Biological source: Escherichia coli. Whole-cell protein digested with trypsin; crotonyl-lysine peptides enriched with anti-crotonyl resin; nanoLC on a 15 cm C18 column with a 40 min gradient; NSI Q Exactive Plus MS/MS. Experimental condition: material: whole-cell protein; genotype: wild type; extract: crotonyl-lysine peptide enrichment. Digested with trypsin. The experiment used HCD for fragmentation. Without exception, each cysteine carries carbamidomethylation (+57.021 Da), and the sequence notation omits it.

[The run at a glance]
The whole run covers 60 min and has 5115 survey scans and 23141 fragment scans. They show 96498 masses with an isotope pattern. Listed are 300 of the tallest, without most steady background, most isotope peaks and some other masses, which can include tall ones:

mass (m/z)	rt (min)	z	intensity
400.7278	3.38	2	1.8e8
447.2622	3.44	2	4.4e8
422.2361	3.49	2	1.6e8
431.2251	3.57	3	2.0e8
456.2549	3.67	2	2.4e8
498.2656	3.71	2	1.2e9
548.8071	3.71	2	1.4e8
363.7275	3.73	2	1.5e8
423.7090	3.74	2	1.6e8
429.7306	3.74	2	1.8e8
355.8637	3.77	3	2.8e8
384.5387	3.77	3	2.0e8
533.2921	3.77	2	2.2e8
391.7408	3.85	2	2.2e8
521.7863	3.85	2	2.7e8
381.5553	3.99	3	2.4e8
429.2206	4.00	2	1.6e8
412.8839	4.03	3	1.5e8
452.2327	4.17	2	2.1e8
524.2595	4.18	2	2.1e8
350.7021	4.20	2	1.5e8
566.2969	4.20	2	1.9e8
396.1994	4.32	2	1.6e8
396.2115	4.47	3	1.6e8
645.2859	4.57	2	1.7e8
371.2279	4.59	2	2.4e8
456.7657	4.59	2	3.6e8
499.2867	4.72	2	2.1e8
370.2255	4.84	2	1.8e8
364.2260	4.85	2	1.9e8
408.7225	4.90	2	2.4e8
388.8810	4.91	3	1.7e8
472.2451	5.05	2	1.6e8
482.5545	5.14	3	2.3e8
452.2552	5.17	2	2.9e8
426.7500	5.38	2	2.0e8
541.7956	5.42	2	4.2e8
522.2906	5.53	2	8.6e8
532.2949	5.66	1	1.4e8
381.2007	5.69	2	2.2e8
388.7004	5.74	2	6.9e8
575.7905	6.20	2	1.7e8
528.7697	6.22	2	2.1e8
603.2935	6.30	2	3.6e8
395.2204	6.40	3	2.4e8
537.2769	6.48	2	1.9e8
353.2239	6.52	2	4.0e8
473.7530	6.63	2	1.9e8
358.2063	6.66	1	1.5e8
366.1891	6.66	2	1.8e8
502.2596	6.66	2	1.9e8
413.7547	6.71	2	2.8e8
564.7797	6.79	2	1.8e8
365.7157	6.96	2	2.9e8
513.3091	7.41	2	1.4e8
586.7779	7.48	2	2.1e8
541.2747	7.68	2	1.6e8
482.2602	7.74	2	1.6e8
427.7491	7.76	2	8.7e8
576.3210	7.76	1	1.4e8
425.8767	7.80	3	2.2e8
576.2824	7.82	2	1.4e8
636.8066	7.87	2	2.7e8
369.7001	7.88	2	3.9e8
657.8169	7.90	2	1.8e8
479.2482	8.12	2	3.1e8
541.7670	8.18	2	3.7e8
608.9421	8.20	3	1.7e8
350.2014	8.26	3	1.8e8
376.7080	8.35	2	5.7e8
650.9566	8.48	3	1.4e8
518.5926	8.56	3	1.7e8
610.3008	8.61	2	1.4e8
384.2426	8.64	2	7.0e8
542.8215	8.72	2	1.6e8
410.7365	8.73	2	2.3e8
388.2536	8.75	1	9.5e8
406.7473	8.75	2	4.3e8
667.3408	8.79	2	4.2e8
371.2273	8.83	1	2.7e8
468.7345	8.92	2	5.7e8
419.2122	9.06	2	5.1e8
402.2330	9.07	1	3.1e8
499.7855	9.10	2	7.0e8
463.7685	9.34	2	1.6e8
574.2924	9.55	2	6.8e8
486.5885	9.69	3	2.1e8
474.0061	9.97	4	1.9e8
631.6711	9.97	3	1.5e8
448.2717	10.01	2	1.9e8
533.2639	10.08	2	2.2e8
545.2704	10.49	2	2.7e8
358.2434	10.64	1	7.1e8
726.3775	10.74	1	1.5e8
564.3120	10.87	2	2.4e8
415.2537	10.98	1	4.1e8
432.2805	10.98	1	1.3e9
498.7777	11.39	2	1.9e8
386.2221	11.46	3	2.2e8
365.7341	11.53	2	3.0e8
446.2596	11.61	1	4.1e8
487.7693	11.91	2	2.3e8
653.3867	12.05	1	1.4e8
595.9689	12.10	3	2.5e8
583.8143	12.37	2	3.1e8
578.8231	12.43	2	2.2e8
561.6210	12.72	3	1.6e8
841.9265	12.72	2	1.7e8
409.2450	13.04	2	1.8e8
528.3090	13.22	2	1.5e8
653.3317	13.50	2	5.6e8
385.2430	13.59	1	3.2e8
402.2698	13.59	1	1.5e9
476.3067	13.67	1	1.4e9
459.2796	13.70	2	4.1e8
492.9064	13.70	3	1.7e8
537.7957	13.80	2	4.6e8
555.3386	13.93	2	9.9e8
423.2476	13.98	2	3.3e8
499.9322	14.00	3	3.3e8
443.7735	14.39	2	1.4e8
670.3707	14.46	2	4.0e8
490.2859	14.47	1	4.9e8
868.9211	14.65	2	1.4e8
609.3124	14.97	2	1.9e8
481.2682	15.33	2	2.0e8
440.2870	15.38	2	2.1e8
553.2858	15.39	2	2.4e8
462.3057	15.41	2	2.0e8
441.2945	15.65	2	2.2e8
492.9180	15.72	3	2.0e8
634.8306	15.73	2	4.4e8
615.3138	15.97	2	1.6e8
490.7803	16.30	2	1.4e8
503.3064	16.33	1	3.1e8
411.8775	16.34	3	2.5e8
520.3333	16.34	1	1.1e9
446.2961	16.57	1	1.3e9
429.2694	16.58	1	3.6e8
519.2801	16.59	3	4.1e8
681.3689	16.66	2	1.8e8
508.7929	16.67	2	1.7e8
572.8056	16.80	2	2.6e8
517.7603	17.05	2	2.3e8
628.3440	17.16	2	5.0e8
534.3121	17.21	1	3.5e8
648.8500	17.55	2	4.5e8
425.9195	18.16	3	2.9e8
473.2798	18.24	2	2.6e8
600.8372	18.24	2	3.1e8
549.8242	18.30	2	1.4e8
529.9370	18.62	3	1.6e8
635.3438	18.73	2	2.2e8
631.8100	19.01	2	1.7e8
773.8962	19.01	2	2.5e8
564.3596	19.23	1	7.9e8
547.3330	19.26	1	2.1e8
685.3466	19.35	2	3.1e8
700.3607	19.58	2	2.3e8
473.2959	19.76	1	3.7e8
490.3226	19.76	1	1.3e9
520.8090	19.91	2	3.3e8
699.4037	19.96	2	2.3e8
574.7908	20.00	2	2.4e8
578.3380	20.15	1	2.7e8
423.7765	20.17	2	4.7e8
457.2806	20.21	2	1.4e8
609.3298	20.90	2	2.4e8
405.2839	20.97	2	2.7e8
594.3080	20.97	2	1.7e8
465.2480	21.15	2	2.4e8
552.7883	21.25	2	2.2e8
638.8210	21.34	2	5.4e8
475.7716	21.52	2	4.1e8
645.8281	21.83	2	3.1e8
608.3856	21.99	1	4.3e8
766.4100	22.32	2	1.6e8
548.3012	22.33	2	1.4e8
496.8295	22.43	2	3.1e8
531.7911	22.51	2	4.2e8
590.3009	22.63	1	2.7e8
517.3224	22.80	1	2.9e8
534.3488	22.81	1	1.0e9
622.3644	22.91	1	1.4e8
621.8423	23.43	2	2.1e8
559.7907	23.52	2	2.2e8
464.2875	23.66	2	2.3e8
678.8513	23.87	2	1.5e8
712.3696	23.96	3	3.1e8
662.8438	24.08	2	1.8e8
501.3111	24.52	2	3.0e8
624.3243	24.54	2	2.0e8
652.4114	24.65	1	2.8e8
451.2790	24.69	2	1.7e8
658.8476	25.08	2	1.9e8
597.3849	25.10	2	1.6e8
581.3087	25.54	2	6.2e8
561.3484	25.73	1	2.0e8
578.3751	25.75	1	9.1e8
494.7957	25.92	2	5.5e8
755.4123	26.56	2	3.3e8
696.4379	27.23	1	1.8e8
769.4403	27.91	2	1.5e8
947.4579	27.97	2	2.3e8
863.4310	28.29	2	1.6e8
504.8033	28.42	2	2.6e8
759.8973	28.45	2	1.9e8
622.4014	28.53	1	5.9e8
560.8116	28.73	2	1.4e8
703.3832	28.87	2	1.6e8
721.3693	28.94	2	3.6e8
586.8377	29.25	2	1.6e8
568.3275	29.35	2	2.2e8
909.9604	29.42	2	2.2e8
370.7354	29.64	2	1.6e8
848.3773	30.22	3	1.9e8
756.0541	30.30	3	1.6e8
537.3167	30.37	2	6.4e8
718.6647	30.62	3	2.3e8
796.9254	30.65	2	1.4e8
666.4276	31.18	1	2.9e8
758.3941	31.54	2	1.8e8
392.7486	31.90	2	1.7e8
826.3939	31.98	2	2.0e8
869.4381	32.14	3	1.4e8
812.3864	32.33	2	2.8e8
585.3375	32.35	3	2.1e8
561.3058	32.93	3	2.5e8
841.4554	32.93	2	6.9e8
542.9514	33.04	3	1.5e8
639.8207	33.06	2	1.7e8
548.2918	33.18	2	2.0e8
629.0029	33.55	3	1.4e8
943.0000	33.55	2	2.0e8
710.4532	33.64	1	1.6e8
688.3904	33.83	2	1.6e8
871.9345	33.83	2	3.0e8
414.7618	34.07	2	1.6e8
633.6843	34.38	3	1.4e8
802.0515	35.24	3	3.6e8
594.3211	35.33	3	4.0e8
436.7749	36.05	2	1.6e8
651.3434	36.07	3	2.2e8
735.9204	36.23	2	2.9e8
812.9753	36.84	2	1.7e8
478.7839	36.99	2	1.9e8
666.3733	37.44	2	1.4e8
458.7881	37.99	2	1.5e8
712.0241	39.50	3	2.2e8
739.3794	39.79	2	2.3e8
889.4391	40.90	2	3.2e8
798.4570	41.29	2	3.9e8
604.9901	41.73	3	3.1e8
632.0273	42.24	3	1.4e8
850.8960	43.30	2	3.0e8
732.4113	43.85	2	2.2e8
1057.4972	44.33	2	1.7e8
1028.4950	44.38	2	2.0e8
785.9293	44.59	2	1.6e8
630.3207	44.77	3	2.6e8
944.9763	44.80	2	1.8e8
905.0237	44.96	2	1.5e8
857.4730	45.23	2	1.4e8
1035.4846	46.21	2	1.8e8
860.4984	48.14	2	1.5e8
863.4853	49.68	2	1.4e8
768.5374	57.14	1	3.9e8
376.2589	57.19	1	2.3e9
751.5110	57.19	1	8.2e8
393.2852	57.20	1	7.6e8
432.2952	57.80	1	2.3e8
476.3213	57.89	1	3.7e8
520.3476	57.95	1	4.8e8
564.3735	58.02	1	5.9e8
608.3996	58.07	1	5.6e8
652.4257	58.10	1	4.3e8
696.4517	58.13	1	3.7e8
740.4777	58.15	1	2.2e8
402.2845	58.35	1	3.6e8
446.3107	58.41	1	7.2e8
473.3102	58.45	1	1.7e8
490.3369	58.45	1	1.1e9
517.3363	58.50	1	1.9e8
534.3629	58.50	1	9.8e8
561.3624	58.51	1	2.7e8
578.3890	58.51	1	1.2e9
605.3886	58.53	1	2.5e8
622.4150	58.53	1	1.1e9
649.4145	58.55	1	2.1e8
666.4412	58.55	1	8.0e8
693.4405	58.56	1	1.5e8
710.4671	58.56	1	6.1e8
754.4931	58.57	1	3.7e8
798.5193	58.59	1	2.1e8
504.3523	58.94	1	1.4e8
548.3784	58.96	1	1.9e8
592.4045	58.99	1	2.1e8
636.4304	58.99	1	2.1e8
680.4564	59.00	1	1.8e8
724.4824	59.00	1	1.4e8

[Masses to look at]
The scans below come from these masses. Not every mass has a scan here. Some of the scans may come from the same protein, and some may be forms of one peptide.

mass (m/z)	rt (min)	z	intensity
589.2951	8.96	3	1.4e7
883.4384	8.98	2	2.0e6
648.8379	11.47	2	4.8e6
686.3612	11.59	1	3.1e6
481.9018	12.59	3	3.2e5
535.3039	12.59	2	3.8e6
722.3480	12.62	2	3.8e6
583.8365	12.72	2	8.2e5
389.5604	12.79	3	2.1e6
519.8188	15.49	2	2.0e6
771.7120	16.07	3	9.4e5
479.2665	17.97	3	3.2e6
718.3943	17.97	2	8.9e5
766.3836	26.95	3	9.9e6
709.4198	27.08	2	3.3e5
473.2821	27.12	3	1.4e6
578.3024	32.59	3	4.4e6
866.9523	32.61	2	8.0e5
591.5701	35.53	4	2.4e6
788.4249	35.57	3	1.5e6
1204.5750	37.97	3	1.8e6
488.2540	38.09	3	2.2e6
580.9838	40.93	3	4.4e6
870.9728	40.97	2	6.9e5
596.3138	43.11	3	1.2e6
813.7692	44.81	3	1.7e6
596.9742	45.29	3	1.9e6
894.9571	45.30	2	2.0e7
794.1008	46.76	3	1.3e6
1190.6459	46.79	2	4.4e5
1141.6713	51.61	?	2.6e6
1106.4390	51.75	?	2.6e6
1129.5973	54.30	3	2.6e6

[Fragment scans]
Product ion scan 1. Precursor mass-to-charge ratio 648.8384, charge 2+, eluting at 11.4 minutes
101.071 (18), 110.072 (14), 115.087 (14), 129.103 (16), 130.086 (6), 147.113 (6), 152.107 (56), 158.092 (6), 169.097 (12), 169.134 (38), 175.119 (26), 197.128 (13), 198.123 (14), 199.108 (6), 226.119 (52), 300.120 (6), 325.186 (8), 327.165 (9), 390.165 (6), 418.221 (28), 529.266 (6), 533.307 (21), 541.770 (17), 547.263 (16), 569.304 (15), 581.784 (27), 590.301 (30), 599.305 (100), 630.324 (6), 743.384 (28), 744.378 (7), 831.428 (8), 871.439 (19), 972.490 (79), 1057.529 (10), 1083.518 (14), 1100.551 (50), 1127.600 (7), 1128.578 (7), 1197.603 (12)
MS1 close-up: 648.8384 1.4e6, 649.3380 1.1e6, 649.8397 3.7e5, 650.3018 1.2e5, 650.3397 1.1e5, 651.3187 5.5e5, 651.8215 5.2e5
Ion assignments: y1 (175.119); y3 (418.221); y4 (547.263); y5 (743.384); y6 (871.439); y7 (972.490); y8 (1100.551); y9 (1197.603); y9++ (599.305); b2 (197.128); b3 (325.186); y1-NH3 (158.092); y8-NH3 (1083.518); y8-H2O++ (541.770); y9-H2O++ (590.301); a2 (169.134); internal-PQ-CO (198.123); internal-PQ (226.119); internal-PQT (327.165); immonium Q (101.071)
Potential peptides:
#1 VPQTQK(cr)EGWR | very strong

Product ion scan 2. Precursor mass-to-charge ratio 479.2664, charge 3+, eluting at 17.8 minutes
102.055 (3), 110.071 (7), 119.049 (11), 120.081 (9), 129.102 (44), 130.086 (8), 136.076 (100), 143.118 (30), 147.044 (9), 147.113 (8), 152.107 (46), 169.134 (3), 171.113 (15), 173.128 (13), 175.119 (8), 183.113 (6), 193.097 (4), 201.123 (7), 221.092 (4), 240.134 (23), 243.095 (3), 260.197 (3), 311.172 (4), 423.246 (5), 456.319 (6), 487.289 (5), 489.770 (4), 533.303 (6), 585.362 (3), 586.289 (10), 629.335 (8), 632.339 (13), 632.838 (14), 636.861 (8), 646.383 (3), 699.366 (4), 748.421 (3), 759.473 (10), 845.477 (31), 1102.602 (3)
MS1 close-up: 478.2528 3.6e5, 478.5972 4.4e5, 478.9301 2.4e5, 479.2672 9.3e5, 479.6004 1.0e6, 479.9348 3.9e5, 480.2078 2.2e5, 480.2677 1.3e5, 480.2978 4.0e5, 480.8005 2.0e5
Ion assignments: y1 (147.113); y2 (260.197); y3 (456.319); y4 (585.362); y5 (748.421); y6 (845.477); y6++ (423.246); y7++ (487.289); y10++ (636.861); b2 (221.092); y1-H2O (129.102); y1-NH3 (130.086); a2 (193.097); internal-PYEK(cr) (586.289); internal-PYEK(cr)L (699.366); immonium E (102.055); immonium Y (136.076)
Potential peptides:
#1 YGIEKPYEK(cr)LK | very strong

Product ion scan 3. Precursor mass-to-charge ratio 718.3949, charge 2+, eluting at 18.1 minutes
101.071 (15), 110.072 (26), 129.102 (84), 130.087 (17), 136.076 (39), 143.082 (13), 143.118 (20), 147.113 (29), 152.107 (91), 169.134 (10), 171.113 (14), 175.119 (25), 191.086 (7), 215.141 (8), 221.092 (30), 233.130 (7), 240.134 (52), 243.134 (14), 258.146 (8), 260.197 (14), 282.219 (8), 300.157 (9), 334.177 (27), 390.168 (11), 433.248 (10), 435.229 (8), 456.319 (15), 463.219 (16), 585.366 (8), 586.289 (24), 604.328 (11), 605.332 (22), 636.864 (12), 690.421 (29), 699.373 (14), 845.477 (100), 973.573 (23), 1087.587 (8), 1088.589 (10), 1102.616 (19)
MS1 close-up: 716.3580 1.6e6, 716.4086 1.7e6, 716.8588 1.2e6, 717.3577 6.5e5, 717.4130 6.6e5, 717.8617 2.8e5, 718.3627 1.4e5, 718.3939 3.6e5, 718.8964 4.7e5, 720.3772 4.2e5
The same neutral mass as scan 2, at another charge and at about the same time. The peaks in common include scan 2's b2, y1, y2, y3, y4, y6 and y10++.
Ion assignments: y1 (147.113); y2 (260.197); y3 (456.319); y4 (585.366); y6 (845.477); y7 (973.573); y8 (1102.616); y10++ (636.864); b2 (221.092); b3 (334.177); b4 (463.219); y1-H2O (129.102); y1-NH3 (130.087); internal-GIE (300.157); internal-PYE (390.168); internal-PYEK(cr) (586.289); internal-PYEK(cr)L (699.373); immonium Y (136.076)
Potential peptides:
#1 YGIEKPYEK(cr)LK | very strong

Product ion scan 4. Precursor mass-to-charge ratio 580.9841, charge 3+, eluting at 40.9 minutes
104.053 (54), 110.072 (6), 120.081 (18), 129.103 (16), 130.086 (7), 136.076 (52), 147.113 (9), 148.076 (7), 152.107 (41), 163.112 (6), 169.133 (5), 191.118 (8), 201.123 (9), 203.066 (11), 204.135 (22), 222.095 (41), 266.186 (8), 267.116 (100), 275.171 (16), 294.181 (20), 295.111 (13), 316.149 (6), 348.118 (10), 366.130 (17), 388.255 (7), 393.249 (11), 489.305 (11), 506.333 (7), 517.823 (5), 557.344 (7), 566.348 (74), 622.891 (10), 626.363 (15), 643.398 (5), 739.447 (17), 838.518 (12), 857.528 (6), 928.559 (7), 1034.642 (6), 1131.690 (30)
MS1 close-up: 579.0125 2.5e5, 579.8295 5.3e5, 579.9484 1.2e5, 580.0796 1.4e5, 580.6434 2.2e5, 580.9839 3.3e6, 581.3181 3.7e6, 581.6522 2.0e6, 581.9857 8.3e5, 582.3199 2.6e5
Ion assignments: y1 (147.113); y2 (204.135); y3 (275.171); y4 (388.255); y5 (489.305); y6 (626.363); y7 (739.447); y8 (838.518); y9 (1034.642); y9++ (517.823); y10 (1131.690); y10++ (566.348); y11++ (622.891); b2 (295.111); y1-H2O (129.103); y1-NH3 (130.086); y10-H2O++ (557.344); a2 (267.116); internal-SD (203.066); internal-PK(cr)-CO (266.186); internal-PK(cr) (294.181); internal-SDL (316.149); internal-YSD-H2O (348.118); internal-YSD (366.130); internal-PK(cr)V (393.249); internal-LPK(cr)V (506.333); internal-PK(cr)VLH (643.398); immonium M (104.053); immonium H (110.072); immonium Y (136.076)
Potential peptides:
#1 MYSDLPK(cr)VLHTLAGK | very strong

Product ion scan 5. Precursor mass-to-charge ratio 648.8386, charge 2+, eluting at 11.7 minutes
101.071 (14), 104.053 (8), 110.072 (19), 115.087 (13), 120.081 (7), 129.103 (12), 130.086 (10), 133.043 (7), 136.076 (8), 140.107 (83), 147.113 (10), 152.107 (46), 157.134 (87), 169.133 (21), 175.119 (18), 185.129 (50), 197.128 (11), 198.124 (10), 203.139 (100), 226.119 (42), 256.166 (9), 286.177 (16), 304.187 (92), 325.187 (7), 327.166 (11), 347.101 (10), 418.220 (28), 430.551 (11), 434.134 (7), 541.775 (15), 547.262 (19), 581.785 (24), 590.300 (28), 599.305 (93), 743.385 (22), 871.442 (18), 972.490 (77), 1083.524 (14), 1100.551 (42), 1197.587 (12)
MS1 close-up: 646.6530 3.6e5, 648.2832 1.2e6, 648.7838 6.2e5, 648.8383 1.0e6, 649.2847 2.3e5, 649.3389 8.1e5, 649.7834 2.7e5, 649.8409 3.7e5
The same precursor as scan 1 and at about the same time. Recurring here: that scan's y1, y3, y4, y5, y6, y7, y8 and y9++.
Ion assignments: y1 (175.119); y3 (418.220); y4 (547.262); y5 (743.385); y6 (871.442); y7 (972.490); y8 (1100.551); y9++ (599.305); b2 (197.128); b3 (325.187); y8-NH3 (1083.524); y8-H2O++ (541.775); y9-H2O++ (590.300); a2 (169.133); internal-PQT (327.166); immonium Q (101.071)
Potential peptides:
#1 VPQTQK(cr)EGWR | very strong

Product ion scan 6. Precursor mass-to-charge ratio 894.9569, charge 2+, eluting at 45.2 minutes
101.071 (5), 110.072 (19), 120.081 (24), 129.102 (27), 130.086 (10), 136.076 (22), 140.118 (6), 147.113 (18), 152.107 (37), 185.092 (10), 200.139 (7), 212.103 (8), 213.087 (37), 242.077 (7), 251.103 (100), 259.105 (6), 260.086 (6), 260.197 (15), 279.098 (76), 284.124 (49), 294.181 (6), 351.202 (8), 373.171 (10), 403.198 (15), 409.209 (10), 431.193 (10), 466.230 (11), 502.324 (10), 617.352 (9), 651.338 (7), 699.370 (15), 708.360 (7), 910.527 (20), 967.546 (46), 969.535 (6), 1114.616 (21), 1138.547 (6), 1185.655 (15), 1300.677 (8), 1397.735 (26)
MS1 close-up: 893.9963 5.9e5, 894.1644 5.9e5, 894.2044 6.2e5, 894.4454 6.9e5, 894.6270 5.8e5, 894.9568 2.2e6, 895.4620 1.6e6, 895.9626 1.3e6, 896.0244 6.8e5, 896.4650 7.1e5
Ion assignments: y1 (147.113); y2 (260.197); y4 (502.324); y5 (617.352); y7 (910.527); y8 (967.546); y9 (1114.616); y10 (1185.655); y11 (1300.677); y12 (1397.735); y12++ (699.370); b2 (279.098); y1-H2O (129.102); y1-NH3 (130.086); a2 (251.103); internal-PD-CO (185.092); internal-PD (213.087); internal-PDA (284.124); internal-PK(cr) (294.181); internal-GPK(cr) (351.202); internal-PK(cr)D (409.209); internal-PDAF (431.193); internal-GPK(cr)D (466.230); internal-PK(cr)DLE (651.338); immonium F (120.081); immonium Y (136.076)
Potential peptides:
#1 DYLPDAFGPK(cr)DLEIK | very strong

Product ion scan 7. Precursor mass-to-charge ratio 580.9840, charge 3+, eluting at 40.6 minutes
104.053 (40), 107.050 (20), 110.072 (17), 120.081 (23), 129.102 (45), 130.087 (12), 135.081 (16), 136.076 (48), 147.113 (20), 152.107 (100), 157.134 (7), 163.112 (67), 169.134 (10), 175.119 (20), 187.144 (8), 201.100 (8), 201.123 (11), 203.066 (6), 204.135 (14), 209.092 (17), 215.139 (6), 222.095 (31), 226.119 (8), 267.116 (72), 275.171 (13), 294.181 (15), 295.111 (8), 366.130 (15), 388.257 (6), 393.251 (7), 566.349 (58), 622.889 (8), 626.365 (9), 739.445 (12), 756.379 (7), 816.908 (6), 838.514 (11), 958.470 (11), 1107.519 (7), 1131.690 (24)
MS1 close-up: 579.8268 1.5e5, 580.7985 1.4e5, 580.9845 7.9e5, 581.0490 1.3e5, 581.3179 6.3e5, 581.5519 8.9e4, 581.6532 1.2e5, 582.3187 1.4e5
Same precursor as scan 4 and at about the same time. The peaks in common include scan 4's y3, y4, y6, y7, y8, y10, y10++ and y11++.
Ion assignments: y1 (147.113); y2 (204.135); y3 (275.171); y4 (388.257); y6 (626.365); y7 (739.445); y8 (838.514); y10 (1131.690); y10++ (566.349); y11++ (622.889); b2 (295.111); y1-H2O (129.102); y1-NH3 (130.087); a2 (267.116); internal-TL-CO (187.144); internal-SD (203.066); internal-TL (215.139); internal-PK(cr) (294.181); internal-YSD (366.130); internal-PK(cr)V (393.251); immonium M (104.053); immonium H (110.072); immonium Y (136.076)
Potential peptides:
#1 MYSDLPK(cr)VLHTLAGK | very strong

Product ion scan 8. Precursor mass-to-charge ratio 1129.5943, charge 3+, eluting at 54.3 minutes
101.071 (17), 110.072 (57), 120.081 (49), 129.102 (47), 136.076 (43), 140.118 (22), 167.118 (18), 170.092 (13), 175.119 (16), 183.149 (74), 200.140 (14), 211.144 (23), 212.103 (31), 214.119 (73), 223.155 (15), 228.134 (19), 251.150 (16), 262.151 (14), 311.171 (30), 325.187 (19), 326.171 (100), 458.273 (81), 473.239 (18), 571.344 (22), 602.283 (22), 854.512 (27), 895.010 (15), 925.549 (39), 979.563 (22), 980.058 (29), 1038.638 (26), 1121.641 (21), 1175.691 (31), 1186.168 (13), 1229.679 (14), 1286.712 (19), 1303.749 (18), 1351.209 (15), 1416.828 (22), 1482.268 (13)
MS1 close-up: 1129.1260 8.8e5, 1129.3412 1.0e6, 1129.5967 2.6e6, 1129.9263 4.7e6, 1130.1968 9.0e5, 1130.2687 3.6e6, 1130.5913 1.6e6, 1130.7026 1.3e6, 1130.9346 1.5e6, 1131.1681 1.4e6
Ion assignments: y1 (175.119); y2 (262.151); y4 (458.273); y7 (854.512); y8 (925.549); y9 (1038.638); y10 (1175.691); y11 (1303.749); y12 (1416.828); y18++ (979.563); y21++ (1121.641); y22++ (1186.168); y23++ (1229.679); y25++ (1351.209); y27++ (1482.268); b2 (214.119); b3 (311.171); internal-PI-CO (183.149); internal-NL-CO (200.140); internal-PI (211.144); internal-NP (212.103); internal-HL-CO (223.155); internal-NL (228.134); internal-HL (251.150); internal-NPI (325.187); internal-PID (326.171); internal-PIDF (473.239); internal-PIDFE (602.283); immonium Q (101.071); immonium H (110.072); immonium F (120.081); y18++ 13C (980.058)
Potential peptides:
#1 VNPIDFENSEGNLGLSNAVLQHLASK(cr)LPVSR | very strong

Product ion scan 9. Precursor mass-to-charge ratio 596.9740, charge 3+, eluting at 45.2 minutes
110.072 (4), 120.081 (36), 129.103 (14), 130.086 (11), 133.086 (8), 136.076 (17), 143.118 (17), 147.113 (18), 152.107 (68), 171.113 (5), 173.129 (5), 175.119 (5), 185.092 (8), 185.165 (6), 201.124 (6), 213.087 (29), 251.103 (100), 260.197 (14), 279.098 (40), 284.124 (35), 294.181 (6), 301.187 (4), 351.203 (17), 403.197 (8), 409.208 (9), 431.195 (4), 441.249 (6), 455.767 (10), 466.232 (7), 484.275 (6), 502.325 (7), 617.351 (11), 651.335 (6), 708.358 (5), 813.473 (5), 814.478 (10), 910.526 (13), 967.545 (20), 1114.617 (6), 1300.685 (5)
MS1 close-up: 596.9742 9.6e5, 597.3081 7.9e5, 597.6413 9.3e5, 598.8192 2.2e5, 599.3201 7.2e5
Same neutral mass as scan 6, at another charge and at about the same time. Shared peaks include scan 6's y1, y2, y4, y5, y7, y8, y9 and y11.
Ion assignments: y1 (147.113); y2 (260.197); y4 (502.325); y5 (617.351); y6 (813.473); y7 (910.526); y7++ (455.767); y8 (967.545); y8++ (484.275); y9 (1114.617); y11 (1300.685); b2 (279.098); y1-H2O (129.103); y1-NH3 (130.086); a2 (251.103); internal-PD-CO (185.092); internal-PD (213.087); internal-PDA (284.124); internal-PK(cr) (294.181); internal-GPK(cr) (351.203); internal-PK(cr)D (409.208); internal-PDAF (431.195); internal-GPK(cr)D (466.232); internal-PK(cr)DLE (651.335); immonium F (120.081); immonium Y (136.076)
Potential peptides:
#1 DYLPDAFGPK(cr)DLEIK | very strong

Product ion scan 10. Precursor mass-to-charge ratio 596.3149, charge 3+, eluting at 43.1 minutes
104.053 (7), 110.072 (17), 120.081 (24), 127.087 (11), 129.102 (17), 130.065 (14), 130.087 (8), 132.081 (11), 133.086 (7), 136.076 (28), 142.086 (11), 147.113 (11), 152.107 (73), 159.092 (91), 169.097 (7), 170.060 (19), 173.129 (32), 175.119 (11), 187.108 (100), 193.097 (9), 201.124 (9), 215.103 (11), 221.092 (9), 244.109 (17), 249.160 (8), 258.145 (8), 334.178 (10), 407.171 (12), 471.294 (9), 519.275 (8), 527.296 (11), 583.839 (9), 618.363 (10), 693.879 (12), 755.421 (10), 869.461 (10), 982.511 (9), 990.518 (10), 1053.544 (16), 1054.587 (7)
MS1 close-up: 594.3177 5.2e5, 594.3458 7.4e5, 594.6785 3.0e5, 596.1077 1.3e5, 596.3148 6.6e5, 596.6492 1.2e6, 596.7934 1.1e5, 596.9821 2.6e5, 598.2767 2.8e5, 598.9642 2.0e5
Ion assignments: y1 (147.113); y3 (471.294); y4 (618.363); y5 (755.421); y6 (869.461); y8++ (527.296); y9++ (583.839); y11++ (693.879); b2 (215.103); y1-H2O (129.102); y1-NH3 (130.087); y2-NH3 (258.145); a2 (187.108); internal-GY-CO (193.097); internal-GY (221.092); internal-WG (244.109); internal-GYI (334.178); internal-WGY (407.171); immonium H (110.072); immonium F (120.081); immonium Y (136.076); immonium W (159.092)
Potential peptides:
#1 DVWGYIALNHFK(cr)QK | very strong

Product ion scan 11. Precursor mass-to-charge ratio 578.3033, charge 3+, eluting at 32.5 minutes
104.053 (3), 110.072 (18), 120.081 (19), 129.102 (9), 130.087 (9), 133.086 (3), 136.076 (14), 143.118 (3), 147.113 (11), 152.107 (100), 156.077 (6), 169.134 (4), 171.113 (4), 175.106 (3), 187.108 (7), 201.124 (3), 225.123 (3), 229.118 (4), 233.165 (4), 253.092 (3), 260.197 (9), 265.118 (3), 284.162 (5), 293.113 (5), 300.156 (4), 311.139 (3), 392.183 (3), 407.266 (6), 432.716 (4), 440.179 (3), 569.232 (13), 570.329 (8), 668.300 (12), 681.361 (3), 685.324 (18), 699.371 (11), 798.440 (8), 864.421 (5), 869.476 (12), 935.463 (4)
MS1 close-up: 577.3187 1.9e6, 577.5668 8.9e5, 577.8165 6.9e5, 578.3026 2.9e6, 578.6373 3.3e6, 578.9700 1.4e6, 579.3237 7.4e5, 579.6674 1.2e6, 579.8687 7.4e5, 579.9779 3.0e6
Ion assignments: y1 (147.113); y2 (260.197); y3 (407.266); y4 (570.329); y5 (699.371); y6 (798.440); y7 (869.476); b5 (569.232); b6 (668.300); b7 (864.421); b7++ (432.716); b8 (935.463); y1-H2O (129.102); y1-NH3 (130.087); y5-H2O (681.361); a2 (175.106); internal-AV-CO (143.118); internal-AV (171.113); internal-VE-CO (201.124); internal-VE (229.118); internal-HD (253.092); internal-EY-CO (265.118); internal-EY (293.113); internal-AVE (300.156); internal-YF (311.139); internal-VEY (392.183); internal-EYF (440.179); immonium H (110.072); immonium F (120.081); immonium Y (136.076)
Potential peptides:
#1 TTNHDVK(cr)AVEYFLK | very strong

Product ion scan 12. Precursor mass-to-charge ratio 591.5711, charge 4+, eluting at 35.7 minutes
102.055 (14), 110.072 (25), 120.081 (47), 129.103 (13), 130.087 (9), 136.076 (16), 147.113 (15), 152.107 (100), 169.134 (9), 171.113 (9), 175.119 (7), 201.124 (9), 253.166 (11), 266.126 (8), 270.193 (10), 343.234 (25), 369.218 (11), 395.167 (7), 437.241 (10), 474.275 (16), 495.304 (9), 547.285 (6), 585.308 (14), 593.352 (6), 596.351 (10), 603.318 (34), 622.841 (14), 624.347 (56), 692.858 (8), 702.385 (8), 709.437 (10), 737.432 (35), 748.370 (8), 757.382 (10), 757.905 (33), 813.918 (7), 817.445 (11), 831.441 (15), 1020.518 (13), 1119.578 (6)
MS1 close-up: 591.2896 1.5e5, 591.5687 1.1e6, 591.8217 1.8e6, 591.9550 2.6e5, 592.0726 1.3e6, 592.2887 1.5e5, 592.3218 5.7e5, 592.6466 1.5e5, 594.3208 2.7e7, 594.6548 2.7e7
Ion assignments: y1 (147.113); y2 (343.234); y3 (474.275); y4 (603.318); y5 (702.385); y8 (1020.518); y9 (1119.578); y12++ (692.858); y13++ (757.382); y14++ (813.918); b2 (270.193); b5 (495.304); b6 (624.347); b7 (737.432); b7++ (369.218); b12++ (622.841); b15++ (757.905); b16++ (831.441); y1-H2O (129.103); y1-NH3 (130.087); y4-H2O (585.308); y13-H2O++ (748.370); b2-NH3 (253.166); b3-H2O++ (175.119); a6 (596.351); a7 (709.437); internal-GAH (266.126); internal-EGAH (395.167); immonium E (102.055); immonium H (110.072); immonium F (120.081)
Potential peptides:
#1 LRPGAELLEGAHVGNFVEMK(cr)K | very strong

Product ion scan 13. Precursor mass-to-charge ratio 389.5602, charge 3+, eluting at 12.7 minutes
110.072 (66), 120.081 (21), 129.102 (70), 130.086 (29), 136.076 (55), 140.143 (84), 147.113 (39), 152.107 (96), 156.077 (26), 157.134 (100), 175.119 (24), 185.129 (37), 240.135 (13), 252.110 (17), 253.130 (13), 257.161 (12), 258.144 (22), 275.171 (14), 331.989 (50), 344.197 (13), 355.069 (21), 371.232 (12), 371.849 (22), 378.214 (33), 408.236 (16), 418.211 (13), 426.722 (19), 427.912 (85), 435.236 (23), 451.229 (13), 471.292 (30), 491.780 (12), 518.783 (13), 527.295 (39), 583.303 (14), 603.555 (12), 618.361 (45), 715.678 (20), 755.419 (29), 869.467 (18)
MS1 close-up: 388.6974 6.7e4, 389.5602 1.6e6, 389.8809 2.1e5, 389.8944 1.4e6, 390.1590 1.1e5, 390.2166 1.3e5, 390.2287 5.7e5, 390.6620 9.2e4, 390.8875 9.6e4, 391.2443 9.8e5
Against scan 10, the neutral mass is about 620.26 Da lighter. Recurring here: that scan's y1, y3, y4, y5, y6 and y8++.
Ion assignments: y1 (147.113); y2 (275.171); y3 (471.292); y4 (618.361); y5 (755.419); y5++ (378.214); y6 (869.467); y6++ (435.236); y7++ (491.780); y8++ (527.295); b2 (185.129); y1-H2O (129.102); y1-NH3 (130.086); y2-H2O (257.161); y2-NH3 (258.144); y6-NH3++ (426.722); y8-NH3++ (518.783); a2 (157.134); internal-NH (252.110); internal-FK(cr) (344.197); immonium H (110.072); immonium F (120.081)
Potential peptides:
#1 IALNHFK(cr)QK | strong

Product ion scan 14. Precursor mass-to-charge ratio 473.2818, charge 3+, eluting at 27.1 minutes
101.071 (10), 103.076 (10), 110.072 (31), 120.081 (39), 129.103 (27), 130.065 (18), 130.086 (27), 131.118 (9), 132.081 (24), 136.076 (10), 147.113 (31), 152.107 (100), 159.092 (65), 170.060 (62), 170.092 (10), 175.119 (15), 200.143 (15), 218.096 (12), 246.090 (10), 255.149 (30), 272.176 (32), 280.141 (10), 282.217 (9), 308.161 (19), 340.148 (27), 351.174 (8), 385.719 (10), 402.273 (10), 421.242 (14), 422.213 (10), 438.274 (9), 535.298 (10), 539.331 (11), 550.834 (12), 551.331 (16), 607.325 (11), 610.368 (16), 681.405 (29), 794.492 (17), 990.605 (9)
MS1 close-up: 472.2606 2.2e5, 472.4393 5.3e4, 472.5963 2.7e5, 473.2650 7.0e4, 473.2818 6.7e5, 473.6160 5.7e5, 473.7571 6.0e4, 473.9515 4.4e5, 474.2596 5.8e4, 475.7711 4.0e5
Ion assignments: y1 (147.113); y4 (402.273); y5 (539.331); y6 (610.368); y7 (681.405); y8 (794.492); y9 (990.605); y1-H2O (129.103); y1-NH3 (130.086); y10-NH3++ (551.331); b4-NH3 (607.325); b9-H2O++ (535.298); a2 (272.176); internal-AAH (280.141); internal-LQK(cr) (438.274); immonium Q (101.071); immonium H (110.072); immonium W (159.092)
Potential peptides:
#1 WLQK(cr)LAAHAAIK | very strong

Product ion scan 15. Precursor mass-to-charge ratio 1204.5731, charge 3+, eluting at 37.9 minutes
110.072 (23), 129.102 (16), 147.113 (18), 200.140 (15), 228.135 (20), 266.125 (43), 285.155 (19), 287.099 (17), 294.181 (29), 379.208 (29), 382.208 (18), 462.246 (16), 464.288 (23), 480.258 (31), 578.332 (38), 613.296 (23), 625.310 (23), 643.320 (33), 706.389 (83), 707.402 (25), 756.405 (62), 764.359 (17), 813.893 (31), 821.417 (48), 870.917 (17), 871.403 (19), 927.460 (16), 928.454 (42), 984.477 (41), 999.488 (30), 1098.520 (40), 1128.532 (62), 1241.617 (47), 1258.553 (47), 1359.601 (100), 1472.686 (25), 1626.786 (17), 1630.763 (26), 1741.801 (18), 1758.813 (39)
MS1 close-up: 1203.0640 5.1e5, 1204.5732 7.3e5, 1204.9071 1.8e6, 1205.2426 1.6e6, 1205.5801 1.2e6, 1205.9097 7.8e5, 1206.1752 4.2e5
Ion assignments: y1 (147.113); y2 (294.181); y3 (464.288); y4 (578.332); y6 (706.389); y7 (821.417); y8 (984.477); y9 (1098.520); y10 (1258.553); y11 (1359.601); y12 (1472.686); y14 (1630.763); y16 (1758.813); b3 (266.125); b4 (379.208); b5 (480.258); b6 (643.320); b7 (756.405); b9 (928.454); b10 (999.488); b11 (1128.532); b12 (1241.617); b15++ (764.359); b16 (1626.786); b16++ (813.893); b17++ (870.917); b18++ (927.460); y1-H2O (129.102); y16-NH3 (1741.801); y16-NH3++ (871.403); b5-H2O (462.246); b6-H2O (625.310); internal-NI-CO (200.140); internal-NI (228.135); internal-NK(ac) (285.155); internal-GDN (287.099); immonium H (110.072)
Potential peptides:
#1 AGHLTYLGDAEIGDNVNIGAGTITCNYDGANK(ac)FK | strong

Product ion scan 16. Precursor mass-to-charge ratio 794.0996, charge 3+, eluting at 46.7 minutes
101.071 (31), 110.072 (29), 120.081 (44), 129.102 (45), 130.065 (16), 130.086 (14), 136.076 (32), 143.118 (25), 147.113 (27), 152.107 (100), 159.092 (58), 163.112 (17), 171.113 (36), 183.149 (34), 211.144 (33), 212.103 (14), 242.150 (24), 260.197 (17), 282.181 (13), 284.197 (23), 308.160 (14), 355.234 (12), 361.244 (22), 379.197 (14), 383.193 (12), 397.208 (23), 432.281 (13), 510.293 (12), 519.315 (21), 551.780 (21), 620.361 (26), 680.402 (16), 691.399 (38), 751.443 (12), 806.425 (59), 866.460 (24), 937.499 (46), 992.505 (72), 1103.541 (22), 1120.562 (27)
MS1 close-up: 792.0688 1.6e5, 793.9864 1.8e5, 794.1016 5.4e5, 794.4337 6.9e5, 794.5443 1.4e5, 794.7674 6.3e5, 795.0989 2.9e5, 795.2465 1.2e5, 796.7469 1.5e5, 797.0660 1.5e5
Ion assignments: y1 (147.113); y2 (260.197); y3 (361.244); y4 (432.281); y5 (519.315); y6 (620.361); y7 (691.399); y8 (806.425); y9 (992.505); y10 (1120.562); b2 (171.113); b3 (284.197); b4 (355.234); b6 (680.402); b8 (866.460); b9 (937.499); y1-H2O (129.102); y1-NH3 (130.086); y10-NH3 (1103.541); y10-H2O++ (551.780); a2 (143.118); internal-PL-CO (183.149); internal-PL (211.144); internal-IQ (242.150); internal-APL (282.181); internal-AEK(cr)-H2O (379.197); internal-K(cr)AD (383.193); internal-AEK(cr) (397.208); internal-LAEK(cr) (510.293); immonium Q (101.071); immonium W (159.092)
Potential peptides:
#1 AVLAEK(cr)ADAPLIQWDATSATLK | very strong

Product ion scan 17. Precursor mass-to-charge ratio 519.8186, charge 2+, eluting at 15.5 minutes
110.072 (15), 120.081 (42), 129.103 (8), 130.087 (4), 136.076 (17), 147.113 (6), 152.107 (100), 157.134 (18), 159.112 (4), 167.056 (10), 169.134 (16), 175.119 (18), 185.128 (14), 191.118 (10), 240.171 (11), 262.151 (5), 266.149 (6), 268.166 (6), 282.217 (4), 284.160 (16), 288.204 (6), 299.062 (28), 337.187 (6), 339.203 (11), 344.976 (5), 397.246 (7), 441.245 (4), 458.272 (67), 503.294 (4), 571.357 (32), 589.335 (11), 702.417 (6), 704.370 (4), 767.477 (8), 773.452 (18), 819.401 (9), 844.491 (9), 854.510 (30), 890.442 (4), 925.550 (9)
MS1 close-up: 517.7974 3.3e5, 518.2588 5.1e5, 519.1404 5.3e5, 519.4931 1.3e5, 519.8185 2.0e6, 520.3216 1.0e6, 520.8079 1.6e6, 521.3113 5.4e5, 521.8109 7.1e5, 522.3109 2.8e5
Relative to scan 8, the neutral mass is about 2348.14 Da lighter. Recurring here: that scan's y1, y2, y4, y7 and y8.
Ion assignments: y1 (175.119); y2 (262.151); y4 (458.272); y5 (571.357); y6 (767.477); y7 (854.510); y8 (925.550); b2 (185.128); y4-NH3 (441.245); a2 (157.134); internal-PVS-H2O (266.149); internal-PVS (284.160); internal-SK(cr)L (397.246)
Potential peptides:
#1 LASK(cr)LPVSR | strong

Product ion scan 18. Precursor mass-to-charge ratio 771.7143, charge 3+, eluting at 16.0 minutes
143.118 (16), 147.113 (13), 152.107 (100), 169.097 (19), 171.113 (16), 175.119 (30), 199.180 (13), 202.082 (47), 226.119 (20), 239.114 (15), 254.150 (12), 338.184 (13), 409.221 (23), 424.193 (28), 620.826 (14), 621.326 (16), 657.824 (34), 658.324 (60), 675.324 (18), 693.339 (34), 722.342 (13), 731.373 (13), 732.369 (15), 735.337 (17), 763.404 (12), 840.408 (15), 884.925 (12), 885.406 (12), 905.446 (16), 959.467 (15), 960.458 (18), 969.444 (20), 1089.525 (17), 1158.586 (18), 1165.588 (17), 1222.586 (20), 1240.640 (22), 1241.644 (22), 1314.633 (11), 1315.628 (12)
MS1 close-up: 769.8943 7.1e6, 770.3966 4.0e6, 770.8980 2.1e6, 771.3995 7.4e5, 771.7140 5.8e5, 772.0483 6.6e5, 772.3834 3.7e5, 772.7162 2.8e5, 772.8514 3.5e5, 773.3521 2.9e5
Ion assignments: y1 (175.119); y2 (338.184); y3 (409.221); y7 (840.408); y8 (969.444); y9 (1165.588); y10 (1222.586); b2 (239.114); b4 (424.193); b7 (693.339); y8-CH4SO (905.446); y10-CH4SO (1158.586); b7-H2O (675.324); b10-H2O (960.458)
Potential peptides:
#1 THGQPATPSTIGK(cr)EM(ox)ANVAYR | very strong

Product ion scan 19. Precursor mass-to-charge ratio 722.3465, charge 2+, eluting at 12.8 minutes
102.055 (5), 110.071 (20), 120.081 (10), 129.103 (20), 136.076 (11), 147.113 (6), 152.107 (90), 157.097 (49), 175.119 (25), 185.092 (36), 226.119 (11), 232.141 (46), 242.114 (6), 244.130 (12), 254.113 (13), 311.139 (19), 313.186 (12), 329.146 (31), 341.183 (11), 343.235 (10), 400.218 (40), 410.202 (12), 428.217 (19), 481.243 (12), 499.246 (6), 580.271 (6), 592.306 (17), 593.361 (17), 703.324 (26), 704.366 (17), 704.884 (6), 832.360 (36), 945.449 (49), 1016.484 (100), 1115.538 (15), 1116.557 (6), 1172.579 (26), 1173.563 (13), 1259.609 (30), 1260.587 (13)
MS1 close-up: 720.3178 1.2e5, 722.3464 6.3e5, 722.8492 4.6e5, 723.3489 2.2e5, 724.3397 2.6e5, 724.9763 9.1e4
Ion assignments: y1 (175.119); y2 (232.141); y5 (703.324); y6 (832.360); y7 (945.449); y8 (1016.484); y9 (1115.538); y10 (1172.579); y11 (1259.609); b2 (185.092); b4 (329.146); b5 (428.217); b6 (499.246); b3-H2O (254.113); b4-H2O (311.139); b5-H2O (410.202); b6-H2O (481.243); a2 (157.097); a3 (244.130); a5 (400.218); internal-PSG (242.114); internal-PSGV (341.183); immonium E (102.055)
Potential peptides:
#1 SPSGVALECK(cr)DGR | very strong

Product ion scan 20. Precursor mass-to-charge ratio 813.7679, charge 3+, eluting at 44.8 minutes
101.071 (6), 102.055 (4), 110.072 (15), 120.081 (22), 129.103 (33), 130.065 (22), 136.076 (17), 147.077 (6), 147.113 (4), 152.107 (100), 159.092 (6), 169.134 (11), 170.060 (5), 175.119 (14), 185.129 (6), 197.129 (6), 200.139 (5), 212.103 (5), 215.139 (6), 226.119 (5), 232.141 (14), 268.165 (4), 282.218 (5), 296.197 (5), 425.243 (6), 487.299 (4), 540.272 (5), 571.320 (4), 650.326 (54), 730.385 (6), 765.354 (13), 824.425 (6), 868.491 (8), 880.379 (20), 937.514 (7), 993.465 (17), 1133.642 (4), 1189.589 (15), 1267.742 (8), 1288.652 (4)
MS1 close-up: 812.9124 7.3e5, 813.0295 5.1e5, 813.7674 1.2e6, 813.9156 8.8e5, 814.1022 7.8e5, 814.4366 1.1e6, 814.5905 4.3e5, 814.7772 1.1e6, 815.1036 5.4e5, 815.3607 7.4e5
Ion assignments: y1 (175.119); y2 (232.141); y6 (650.326); y7 (765.354); y8 (880.379); y9 (993.465); y10 (1189.589); y11 (1288.652); b9 (824.425); b10 (937.514); b12-H2O (1133.642); internal-K(cr)LD (425.243); immonium Q (101.071); immonium Y (136.076)
Potential peptides:
#1 DAKPQGGIGLLTVK(cr)LDDPTGYGR | very strong

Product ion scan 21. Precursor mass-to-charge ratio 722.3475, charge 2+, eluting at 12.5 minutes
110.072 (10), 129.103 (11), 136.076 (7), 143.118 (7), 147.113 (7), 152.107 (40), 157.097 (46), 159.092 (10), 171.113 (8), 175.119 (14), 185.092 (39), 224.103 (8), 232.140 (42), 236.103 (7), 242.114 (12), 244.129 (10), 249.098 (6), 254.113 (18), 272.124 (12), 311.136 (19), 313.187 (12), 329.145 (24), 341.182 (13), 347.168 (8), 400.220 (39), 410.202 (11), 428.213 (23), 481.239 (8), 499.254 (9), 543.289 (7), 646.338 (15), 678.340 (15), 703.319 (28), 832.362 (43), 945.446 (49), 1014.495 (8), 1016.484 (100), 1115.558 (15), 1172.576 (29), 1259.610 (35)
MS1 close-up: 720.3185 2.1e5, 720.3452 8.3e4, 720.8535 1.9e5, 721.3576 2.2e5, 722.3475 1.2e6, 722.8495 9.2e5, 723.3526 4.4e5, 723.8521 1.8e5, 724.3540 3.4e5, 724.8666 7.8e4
Same precursor as scan 19 and at about the same time. The peaks in common include scan 19's y2, y5, y6, y7, y8, y9, y10 and y11.
Ion assignments: y1 (175.119); y2 (232.140); y3 (347.168); y4 (543.289); y5 (703.319); y6 (832.362); y7 (945.446); y8 (1016.484); y9 (1115.558); y10 (1172.576); y11 (1259.610); b2 (185.092); b3 (272.124); b4 (329.145); b5 (428.213); b6 (499.254); b3-H2O (254.113); b4-H2O (311.136); b5-H2O (410.202); b6-H2O (481.239); a2 (157.097); a3 (244.129); a5 (400.220); internal-VA-CO (143.118); internal-VA (171.113); internal-PSG-H2O (224.103); internal-PSG (242.114); internal-PSGV (341.182)
Potential peptides:
#1 SPSGVALECK(cr)DGR | very strong

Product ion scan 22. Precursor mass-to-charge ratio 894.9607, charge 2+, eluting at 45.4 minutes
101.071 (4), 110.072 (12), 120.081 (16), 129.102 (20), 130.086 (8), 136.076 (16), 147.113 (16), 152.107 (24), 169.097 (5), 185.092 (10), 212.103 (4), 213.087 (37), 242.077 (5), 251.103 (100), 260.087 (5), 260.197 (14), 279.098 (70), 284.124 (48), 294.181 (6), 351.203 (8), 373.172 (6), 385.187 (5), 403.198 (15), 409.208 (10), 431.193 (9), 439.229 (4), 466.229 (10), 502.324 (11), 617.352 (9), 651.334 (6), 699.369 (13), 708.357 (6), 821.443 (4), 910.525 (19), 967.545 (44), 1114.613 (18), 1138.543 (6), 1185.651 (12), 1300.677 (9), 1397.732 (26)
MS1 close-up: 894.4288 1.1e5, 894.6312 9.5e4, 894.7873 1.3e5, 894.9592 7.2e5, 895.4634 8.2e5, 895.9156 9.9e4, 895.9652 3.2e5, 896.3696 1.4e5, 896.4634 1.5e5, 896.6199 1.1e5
Same neutral mass as scan 9, in a different charge state and at about the same time. The peaks in common include scan 9's y1, y2, y4, y5, y7, y8, y9 and y11.
Ion assignments: y1 (147.113); y2 (260.197); y4 (502.324); y5 (617.352); y7 (910.525); y8 (967.545); y9 (1114.613); y10 (1185.651); y11 (1300.677); y12 (1397.732); y12++ (699.369); b2 (279.098); y1-H2O (129.102); y1-NH3 (130.086); a2 (251.103); internal-PD-CO (185.092); internal-PD (213.087); internal-PDA (284.124); internal-PK(cr) (294.181); internal-GPK(cr) (351.203); internal-PK(cr)D (409.208); internal-PDAF (431.193); internal-GPK(cr)D (466.229); internal-PK(cr)DLE (651.334); immonium F (120.081); immonium Y (136.076)
Potential peptides:
#1 DYLPDAFGPK(cr)DLEIK | very strong

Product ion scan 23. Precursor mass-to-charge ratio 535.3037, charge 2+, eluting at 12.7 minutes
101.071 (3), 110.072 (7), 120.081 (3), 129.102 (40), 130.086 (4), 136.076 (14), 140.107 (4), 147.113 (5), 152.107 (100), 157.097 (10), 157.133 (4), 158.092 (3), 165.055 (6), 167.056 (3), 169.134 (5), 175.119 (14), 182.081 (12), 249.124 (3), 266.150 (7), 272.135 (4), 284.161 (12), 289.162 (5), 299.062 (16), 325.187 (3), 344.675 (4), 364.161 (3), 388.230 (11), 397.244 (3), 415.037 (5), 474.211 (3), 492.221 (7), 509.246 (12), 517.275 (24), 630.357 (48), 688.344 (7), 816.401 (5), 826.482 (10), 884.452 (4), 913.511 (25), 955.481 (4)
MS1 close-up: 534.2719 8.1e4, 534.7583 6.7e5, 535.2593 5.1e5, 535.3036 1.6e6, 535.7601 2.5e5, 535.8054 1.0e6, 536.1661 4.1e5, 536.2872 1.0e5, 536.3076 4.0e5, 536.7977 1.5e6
Ion assignments: y1 (175.119); y2 (289.162); y3 (388.230); y4 (517.275); y5 (630.357); y6 (826.482); y7 (913.511); b2 (157.097); y1-NH3 (158.092); y2-NH3 (272.135); a2 (129.102); internal-SK(cr)-H2O (266.150); internal-SK(cr) (284.161); internal-SK(cr)L (397.244)
Potential peptides:
#1 GVSK(cr)LEVNR | very strong

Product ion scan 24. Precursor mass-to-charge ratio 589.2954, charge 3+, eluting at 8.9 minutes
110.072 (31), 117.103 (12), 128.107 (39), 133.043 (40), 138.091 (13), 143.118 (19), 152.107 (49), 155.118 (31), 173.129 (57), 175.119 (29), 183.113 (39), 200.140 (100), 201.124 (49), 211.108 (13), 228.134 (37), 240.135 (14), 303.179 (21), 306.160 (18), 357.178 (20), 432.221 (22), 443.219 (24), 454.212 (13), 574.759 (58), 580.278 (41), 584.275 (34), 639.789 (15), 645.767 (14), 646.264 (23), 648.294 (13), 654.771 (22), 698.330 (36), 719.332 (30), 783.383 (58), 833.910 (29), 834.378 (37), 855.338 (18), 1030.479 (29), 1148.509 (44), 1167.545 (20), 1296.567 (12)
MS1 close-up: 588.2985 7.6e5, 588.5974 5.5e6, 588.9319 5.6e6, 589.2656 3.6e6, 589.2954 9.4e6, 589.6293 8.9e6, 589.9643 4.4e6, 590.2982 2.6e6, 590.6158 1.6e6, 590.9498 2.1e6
Ion assignments: y1 (175.119); y2 (303.179); y3 (432.221); y5 (648.294); y6 (719.332); y8 (1030.479); y9 (1167.545); y9++ (584.275); y10 (1296.567); y11++ (698.330); y13++ (783.383); y14++ (833.910); b2 (201.124); y10-H2O++ (639.789); b2-H2O (183.113); b3-H2O (240.135); a2 (173.129); immonium H (110.072)
Potential peptides:
#1 VTGIVEHK(cr)DATDEQR | very strong

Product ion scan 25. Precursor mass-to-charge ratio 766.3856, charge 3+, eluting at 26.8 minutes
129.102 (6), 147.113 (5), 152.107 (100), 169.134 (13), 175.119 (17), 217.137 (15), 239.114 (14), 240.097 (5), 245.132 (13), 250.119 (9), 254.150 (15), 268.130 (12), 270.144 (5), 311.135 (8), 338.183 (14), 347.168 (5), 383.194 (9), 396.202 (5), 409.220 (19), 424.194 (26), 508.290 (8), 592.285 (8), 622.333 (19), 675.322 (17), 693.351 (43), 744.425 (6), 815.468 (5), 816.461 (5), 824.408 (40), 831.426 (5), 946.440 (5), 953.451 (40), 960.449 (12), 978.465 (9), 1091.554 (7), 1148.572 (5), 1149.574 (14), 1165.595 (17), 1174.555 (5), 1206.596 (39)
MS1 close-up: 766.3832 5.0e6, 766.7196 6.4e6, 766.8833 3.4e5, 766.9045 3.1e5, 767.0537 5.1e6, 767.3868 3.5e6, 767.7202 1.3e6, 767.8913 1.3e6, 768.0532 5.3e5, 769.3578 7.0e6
Relative to scan 18, this peptide measures about 15.99 Da lighter. Shared peaks include that scan's b2, b4, y1, y2 and y3. Shifted by that mass: that scan's y7 to 824.408, y8 to 953.451, y10 to 1206.596.
Ion assignments: y1 (175.119); y2 (338.183); y3 (409.220); y4 (508.290); y5 (622.333); y7 (824.408); y8 (953.451); y9 (1149.574); y10 (1206.596); b2 (239.114); b4 (424.194); b6 (592.285); b7++ (347.168); b10 (978.465); b11 (1091.554); b12 (1148.572); b7-H2O (675.322); b10-H2O (960.449); a4 (396.202); internal-GK(cr) (254.150); internal-PAT (270.144); internal-GK(cr)E (383.194)
Potential peptides:
#1 THGQPATPSTIGK(cr)EMANVAYR | very strong

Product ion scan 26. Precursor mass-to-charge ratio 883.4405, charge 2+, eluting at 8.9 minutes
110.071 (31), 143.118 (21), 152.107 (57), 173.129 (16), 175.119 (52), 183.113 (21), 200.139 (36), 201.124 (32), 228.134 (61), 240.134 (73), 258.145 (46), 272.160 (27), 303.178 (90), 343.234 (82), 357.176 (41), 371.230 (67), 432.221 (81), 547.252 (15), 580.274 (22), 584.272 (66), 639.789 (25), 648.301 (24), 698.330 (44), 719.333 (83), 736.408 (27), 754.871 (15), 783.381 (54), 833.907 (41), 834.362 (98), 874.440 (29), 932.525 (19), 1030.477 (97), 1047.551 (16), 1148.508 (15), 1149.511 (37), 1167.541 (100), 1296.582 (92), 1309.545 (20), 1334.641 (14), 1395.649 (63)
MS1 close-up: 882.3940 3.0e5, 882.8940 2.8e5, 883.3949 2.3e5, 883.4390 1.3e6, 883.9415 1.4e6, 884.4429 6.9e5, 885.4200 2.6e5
The same neutral mass as scan 24, at another charge and at about the same time. Shared peaks include scan 24's y6, y8, y9, y9++, y10, y11++, y13++ and y14++.
Ion assignments: y1 (175.119); y2 (303.178); y3 (432.221); y4 (547.252); y5 (648.301); y6 (719.333); y7 (834.362); y8 (1030.477); y9 (1167.541); y9++ (584.272); y10 (1296.582); y11 (1395.649); y11++ (698.330); y12++ (754.871); y13++ (783.381); y14++ (833.907); b2 (201.124); b3 (258.145); b4 (371.230); b7 (736.408); b8 (932.525); b9 (1047.551); y10-H2O++ (639.789); b2-H2O (183.113); b3-H2O (240.134); a2 (173.129); a4 (343.234); prec-H2O++ (874.440); internal-TGI (272.160); immonium H (110.071)
Potential peptides:
#1 VTGIVEHK(cr)DATDEQR | very strong

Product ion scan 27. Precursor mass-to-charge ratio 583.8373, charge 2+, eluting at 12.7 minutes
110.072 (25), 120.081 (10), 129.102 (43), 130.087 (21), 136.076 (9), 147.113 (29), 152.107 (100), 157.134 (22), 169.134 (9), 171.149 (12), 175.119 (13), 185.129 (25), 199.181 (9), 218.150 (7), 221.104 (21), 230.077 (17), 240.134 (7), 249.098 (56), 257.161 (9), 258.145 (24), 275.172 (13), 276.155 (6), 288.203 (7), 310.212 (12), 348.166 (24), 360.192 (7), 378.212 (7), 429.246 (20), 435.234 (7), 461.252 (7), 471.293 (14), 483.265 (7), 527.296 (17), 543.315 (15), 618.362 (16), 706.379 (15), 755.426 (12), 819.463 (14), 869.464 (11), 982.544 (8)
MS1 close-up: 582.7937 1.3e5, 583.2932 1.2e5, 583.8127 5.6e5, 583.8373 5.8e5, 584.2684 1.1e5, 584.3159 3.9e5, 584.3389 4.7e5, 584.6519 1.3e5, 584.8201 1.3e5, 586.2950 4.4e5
The same neutral mass as scan 13, in a different charge state and at about the same time. Recurring here: scan 13's y2, y3, y4, y5, y5++, y6, y6++ and y8++.
Ion assignments: y1 (147.113); y2 (275.172); y3 (471.293); y4 (618.362); y5 (755.426); y5++ (378.212); y6 (869.464); y6++ (435.234); y7 (982.544); y8++ (527.296); b2 (185.129); y1-H2O (129.102); y1-NH3 (130.087); y2-H2O (257.161); y2-NH3 (258.145); y7-NH3++ (483.265); a2 (157.134); immonium H (110.072); immonium F (120.081)
Potential peptides:
#1 IALNHFK(cr)QK | strong

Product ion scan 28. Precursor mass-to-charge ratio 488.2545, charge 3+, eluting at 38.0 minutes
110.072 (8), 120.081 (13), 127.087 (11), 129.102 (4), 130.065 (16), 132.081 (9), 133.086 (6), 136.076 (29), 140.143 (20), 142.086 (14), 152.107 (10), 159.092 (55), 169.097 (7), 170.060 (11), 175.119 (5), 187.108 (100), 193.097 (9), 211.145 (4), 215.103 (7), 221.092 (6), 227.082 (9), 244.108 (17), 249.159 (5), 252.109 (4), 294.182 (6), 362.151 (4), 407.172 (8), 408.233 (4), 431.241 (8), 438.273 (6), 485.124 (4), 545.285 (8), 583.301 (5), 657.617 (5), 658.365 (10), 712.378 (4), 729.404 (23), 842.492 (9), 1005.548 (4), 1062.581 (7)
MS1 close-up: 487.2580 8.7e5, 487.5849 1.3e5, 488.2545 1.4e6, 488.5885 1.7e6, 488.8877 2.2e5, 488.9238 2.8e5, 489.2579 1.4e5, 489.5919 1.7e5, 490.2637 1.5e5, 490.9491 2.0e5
Relative to scan 10, this peptide measures about 324.18 Da lighter. The peaks in common include scan 10's b2. Moved by the same mass: scan 10's y4 to 294.182 (y2 here), y5 to 431.241 (y3 here), y6 to 545.285 (y4 here).
Ion assignments: y2 (294.182); y3 (431.241); y4 (545.285); y5 (658.365); y6 (729.404); y7 (842.492); y8 (1005.548); y9 (1062.581); b2 (215.103); y1-H2O (129.102); y6-NH3 (712.378); a2 (187.108); internal-GY-CO (193.097); internal-GY (221.092); internal-WG (244.108); internal-NH (252.109); internal-WGY (407.172); immonium H (110.072); immonium F (120.081); immonium Y (136.076); immonium W (159.092)
Potential peptides:
#1 DVWGYIALNHFK | very strong

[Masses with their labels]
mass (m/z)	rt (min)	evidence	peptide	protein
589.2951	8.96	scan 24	VTGIVEHK(cr)DATDEQR	glmU
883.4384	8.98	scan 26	VTGIVEHK(cr)DATDEQR	glmU
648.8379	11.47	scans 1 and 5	VPQTQK(cr)EGWR	glmU
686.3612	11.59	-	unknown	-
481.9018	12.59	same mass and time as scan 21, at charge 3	SPSGVALECK(cr)DGR	cdd
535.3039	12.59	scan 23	GVSK(cr)LEVNR	purB
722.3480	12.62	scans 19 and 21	SPSGVALECK(cr)DGR	cdd
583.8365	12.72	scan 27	IALNHFK(cr)QK	purB
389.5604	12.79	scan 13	IALNHFK(cr)QK	purB
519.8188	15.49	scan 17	LASK(cr)LPVSR	purB
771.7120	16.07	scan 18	THGQPATPSTIGK(cr)EM(ox)ANVAYR	purB
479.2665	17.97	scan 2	YGIEKPYEK(cr)LK	purB
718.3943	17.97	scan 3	YGIEKPYEK(cr)LK	purB
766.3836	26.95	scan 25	THGQPATPSTIGK(cr)EMANVAYR	purB
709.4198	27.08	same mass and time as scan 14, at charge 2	WLQK(cr)LAAHAAIK	purB
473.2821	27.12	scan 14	WLQK(cr)LAAHAAIK	purB
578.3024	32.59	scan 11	TTNHDVK(cr)AVEYFLK	purB
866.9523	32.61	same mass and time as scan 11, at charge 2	TTNHDVK(cr)AVEYFLK	purB
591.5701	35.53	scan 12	LRPGAELLEGAHVGNFVEMK(cr)K	glmU
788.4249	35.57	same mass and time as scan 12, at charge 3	LRPGAELLEGAHVGNFVEMK(cr)K	glmU
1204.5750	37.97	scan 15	AGHLTYLGDAEIGDNVNIGAGTITCNYDGANK(ac)FK	glmU
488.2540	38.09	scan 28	DVWGYIALNHFK	purB
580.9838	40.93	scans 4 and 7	MYSDLPK(cr)VLHTLAGK	glmU
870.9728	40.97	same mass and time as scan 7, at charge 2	MYSDLPK(cr)VLHTLAGK	glmU
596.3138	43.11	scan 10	DVWGYIALNHFK(cr)QK	purB
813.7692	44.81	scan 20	DAKPQGGIGLLTVK(cr)LDDPTGYGR	glmU
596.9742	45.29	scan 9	DYLPDAFGPK(cr)DLEIK	cdd
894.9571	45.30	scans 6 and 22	DYLPDAFGPK(cr)DLEIK	cdd
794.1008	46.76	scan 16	AVLAEK(cr)ADAPLIQWDATSATLK	cdd
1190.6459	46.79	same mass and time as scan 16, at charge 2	AVLAEK(cr)ADAPLIQWDATSATLK	cdd
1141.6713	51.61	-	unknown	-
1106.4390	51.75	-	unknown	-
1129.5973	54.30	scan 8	VNPIDFENSEGNLGLSNAVLQHLASK(cr)LPVSR	purB

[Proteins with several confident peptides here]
- Scans 1, 4, 5, 7, 12, 15, 20, 24 and 26: 6 peptides of Bifunctional protein GlmU (glmU, P0ACC8). These scans cover residues 19-33, 119-141, 149-163, 332-352, 361-394 and 441-450 of its 456 residues.
- Scans 2, 3, 8, 10, 11, 13, 14, 17, 18, 23, 25, 27 and 28: 10 peptides of Adenylosuccinate lyase (purB, P0AB89). These scans cover residues 43-54, 88-101, 170-190, 274-287, 302-332, 363-371 and 396-406 of its 456 residues.
- Scans 6, 9, 16, 19, 21 and 22: 3 peptides of Cytidine deaminase (cdd, P0ABF6). These scans cover residues 159-173, 209-221 and 260-281 of its 294 residues.